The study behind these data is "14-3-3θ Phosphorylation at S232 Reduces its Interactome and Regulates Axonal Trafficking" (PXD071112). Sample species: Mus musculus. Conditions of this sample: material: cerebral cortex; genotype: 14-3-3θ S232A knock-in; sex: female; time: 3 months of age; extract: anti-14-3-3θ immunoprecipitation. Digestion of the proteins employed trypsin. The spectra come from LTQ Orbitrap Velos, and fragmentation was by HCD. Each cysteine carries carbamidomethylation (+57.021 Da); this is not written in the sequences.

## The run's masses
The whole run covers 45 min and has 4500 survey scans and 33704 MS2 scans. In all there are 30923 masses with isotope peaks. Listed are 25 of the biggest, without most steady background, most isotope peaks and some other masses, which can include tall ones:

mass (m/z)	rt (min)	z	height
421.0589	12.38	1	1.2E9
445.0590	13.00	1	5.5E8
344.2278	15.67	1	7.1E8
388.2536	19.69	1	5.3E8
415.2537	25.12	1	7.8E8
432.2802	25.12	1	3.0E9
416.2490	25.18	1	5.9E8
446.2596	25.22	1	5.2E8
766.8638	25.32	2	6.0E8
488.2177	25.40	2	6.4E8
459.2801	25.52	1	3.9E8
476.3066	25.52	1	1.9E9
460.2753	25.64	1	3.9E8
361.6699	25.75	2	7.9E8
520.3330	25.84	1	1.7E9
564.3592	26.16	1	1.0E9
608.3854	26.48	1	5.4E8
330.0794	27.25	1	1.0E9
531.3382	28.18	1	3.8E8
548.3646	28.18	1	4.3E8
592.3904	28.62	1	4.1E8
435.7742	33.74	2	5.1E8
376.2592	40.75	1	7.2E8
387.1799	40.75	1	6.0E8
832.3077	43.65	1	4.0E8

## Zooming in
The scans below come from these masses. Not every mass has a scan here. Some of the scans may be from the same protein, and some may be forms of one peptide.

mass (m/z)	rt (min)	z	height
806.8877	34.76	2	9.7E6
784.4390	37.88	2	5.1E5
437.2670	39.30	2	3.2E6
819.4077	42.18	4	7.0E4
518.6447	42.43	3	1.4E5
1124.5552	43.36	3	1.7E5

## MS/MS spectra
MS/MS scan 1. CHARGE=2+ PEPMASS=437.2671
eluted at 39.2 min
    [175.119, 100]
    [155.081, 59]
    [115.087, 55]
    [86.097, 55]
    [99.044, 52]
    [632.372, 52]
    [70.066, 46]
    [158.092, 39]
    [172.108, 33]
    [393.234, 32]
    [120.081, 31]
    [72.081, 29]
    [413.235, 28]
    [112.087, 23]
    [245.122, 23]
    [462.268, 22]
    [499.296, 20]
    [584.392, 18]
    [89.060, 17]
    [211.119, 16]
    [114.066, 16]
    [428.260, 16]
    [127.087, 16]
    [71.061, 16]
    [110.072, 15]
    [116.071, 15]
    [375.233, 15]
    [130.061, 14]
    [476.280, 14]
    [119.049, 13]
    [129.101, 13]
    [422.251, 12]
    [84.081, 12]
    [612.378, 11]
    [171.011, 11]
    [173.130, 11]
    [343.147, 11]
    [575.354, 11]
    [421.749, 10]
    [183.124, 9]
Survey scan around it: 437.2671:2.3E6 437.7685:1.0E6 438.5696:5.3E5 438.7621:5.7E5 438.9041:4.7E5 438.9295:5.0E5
Ranking:
1) TQRLLSR	40%
2) GIATRLSR	15%
Another sequence also explains some of the peaks.
Annotated peaks (best match):
86.097 → imm. L/I
112.087 → imm. R-NH3
158.092 → y1-NH3
175.119 → y1
245.122 → y2-NH3
375.233 → y3
428.260 → prec-H2O²⁺
499.296 → b4
584.392 → a5
612.378 → b5

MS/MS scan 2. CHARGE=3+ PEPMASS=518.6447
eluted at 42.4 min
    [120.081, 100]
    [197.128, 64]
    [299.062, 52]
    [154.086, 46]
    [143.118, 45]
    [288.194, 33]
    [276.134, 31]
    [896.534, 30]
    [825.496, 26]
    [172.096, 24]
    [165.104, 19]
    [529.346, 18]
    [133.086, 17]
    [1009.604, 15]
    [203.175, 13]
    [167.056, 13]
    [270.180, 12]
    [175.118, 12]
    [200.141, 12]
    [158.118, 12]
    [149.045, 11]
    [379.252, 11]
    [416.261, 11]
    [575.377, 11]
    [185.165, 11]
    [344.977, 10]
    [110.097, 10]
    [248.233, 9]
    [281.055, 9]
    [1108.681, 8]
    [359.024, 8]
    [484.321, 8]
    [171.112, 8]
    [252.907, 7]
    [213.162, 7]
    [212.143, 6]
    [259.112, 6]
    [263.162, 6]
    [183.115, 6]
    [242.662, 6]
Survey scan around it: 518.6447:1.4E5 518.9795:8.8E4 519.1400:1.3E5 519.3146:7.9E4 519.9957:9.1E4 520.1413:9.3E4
Ranking:
1) GLFQVLAGGT[Dehydrated]VLQLR	85%
From: Complement C1q subcomponent subunit A (C1qa, P98086)
Annotated peaks:
120.081 → imm. F
143.118 → a2
171.112 → b2
175.118 → y1
416.261 → y3
529.346 → y4
825.496 → y8
896.534 → y9
1009.604 → y10
1108.681 → y11

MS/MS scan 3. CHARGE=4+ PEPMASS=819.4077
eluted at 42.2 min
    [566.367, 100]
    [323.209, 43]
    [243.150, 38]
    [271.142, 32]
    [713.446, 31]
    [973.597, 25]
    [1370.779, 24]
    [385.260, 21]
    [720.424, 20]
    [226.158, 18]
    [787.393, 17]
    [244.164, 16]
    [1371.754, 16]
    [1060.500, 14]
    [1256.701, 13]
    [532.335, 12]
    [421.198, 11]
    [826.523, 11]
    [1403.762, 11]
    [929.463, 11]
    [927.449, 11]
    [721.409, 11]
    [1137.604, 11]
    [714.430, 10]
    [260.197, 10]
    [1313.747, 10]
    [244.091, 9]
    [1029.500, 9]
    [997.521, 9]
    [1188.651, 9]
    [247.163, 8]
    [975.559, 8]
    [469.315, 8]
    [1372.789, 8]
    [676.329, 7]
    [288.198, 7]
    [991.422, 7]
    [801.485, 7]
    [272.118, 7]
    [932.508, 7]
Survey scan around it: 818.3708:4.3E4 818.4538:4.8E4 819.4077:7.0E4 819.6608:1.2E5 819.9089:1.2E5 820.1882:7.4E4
Ranking:
1) VPRDCGCKPCICTVPEVSSVFIFPPKPK	60%
From: Ig gamma-1 chain C region, membrane-bound form (Ighg1, P01869), if the peptide is right
Annotated peaks:
226.158 → y2-H2O
244.164 → y2
323.209 → int. PPK
469.315 → y4
566.367 → y5
713.446 → y6
826.523 → y7
973.597 → y8

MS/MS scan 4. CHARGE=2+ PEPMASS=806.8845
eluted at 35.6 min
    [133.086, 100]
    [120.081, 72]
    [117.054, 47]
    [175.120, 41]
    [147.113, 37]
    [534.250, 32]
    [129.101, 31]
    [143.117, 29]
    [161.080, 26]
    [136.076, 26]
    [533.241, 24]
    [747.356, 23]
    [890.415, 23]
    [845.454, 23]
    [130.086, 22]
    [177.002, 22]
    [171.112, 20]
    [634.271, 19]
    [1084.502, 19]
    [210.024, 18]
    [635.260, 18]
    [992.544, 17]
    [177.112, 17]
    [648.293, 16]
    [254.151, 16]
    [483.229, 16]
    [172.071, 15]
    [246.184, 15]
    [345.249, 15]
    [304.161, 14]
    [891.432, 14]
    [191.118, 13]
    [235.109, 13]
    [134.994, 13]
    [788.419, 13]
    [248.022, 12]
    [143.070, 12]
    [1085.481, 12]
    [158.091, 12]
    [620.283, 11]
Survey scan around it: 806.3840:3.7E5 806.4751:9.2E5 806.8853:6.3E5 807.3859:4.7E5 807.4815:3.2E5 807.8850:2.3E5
Ranking:
1) AVTEQGHE[Methyl]LSNEER	80%
2) AVTEQGHELSNE[Methyl]ER	10%
The site of the modification is ambiguous.
From: 14-3-3 protein beta/alpha (Ywhab, Q9CQV8)
Annotated peaks (best match):
143.117 → a2
158.091 → y1-NH3
171.112 → b2
175.120 → y1
254.151 → b3-H2O
304.161 → y2
534.250 → y9-NH3²⁺
634.271 → y5
747.356 → y6
890.415 → y7
1084.502 → y9

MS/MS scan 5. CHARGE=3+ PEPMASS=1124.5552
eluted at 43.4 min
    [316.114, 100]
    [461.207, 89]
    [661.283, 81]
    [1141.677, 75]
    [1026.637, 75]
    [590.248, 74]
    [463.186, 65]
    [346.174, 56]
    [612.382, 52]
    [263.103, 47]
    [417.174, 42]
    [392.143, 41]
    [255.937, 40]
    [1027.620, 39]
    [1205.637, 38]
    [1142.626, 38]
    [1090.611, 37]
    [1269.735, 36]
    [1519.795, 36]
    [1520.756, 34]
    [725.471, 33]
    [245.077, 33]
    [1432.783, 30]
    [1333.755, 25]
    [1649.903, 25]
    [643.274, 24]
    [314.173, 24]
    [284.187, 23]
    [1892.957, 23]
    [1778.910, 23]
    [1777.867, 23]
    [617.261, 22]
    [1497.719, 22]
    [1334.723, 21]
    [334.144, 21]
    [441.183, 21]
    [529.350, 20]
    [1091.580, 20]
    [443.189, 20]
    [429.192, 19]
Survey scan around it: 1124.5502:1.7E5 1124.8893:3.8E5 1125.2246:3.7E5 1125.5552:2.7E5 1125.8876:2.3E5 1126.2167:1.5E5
Ranking:
1) [Delta:H(2)C(2)]-TAFDEAIAELDTLNEESYKDSTLIM[Oxidation]QLLR	40%
From: 14-3-3 protein beta/alpha (Ywhab, Q9CQV8), if the peptide is right
Annotated peaks:
314.173 → int. EAI
316.114 → int. DEA
346.174 → b3
392.143 → int. FDE
443.189 → b4-H2O
461.207 → b4
463.186 → int. AFDE
529.350 → y4
590.248 → b5
612.382 → y5-CH4SO
643.274 → b6-H2O
661.283 → b6
725.471 → y6-CH4SO
1026.637 → y9-CH4SO
1090.611 → y9
1205.637 → y10
1333.755 → y11

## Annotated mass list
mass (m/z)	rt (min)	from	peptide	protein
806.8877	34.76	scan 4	AVTEQGHE[Methyl]LSNEER (site uncertain)	Ywhab
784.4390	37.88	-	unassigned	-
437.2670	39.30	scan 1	TQRLLSR (only a guess)	-
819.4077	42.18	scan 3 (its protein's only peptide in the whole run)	VPRDCGCKPCICTVPEVSSVFIFPPKPK (uncertain)	Ighg1, if the peptide is right (rests on one peptide)
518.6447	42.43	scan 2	GLFQVLAGGT[Dehydrated]VLQLR	C1qa
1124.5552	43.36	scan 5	[Delta:H(2)C(2)]-TAFDEAIAELDTLNEESYKDSTLIM[Oxidation]QLLR (only a guess)	Ywhab, if the peptide is right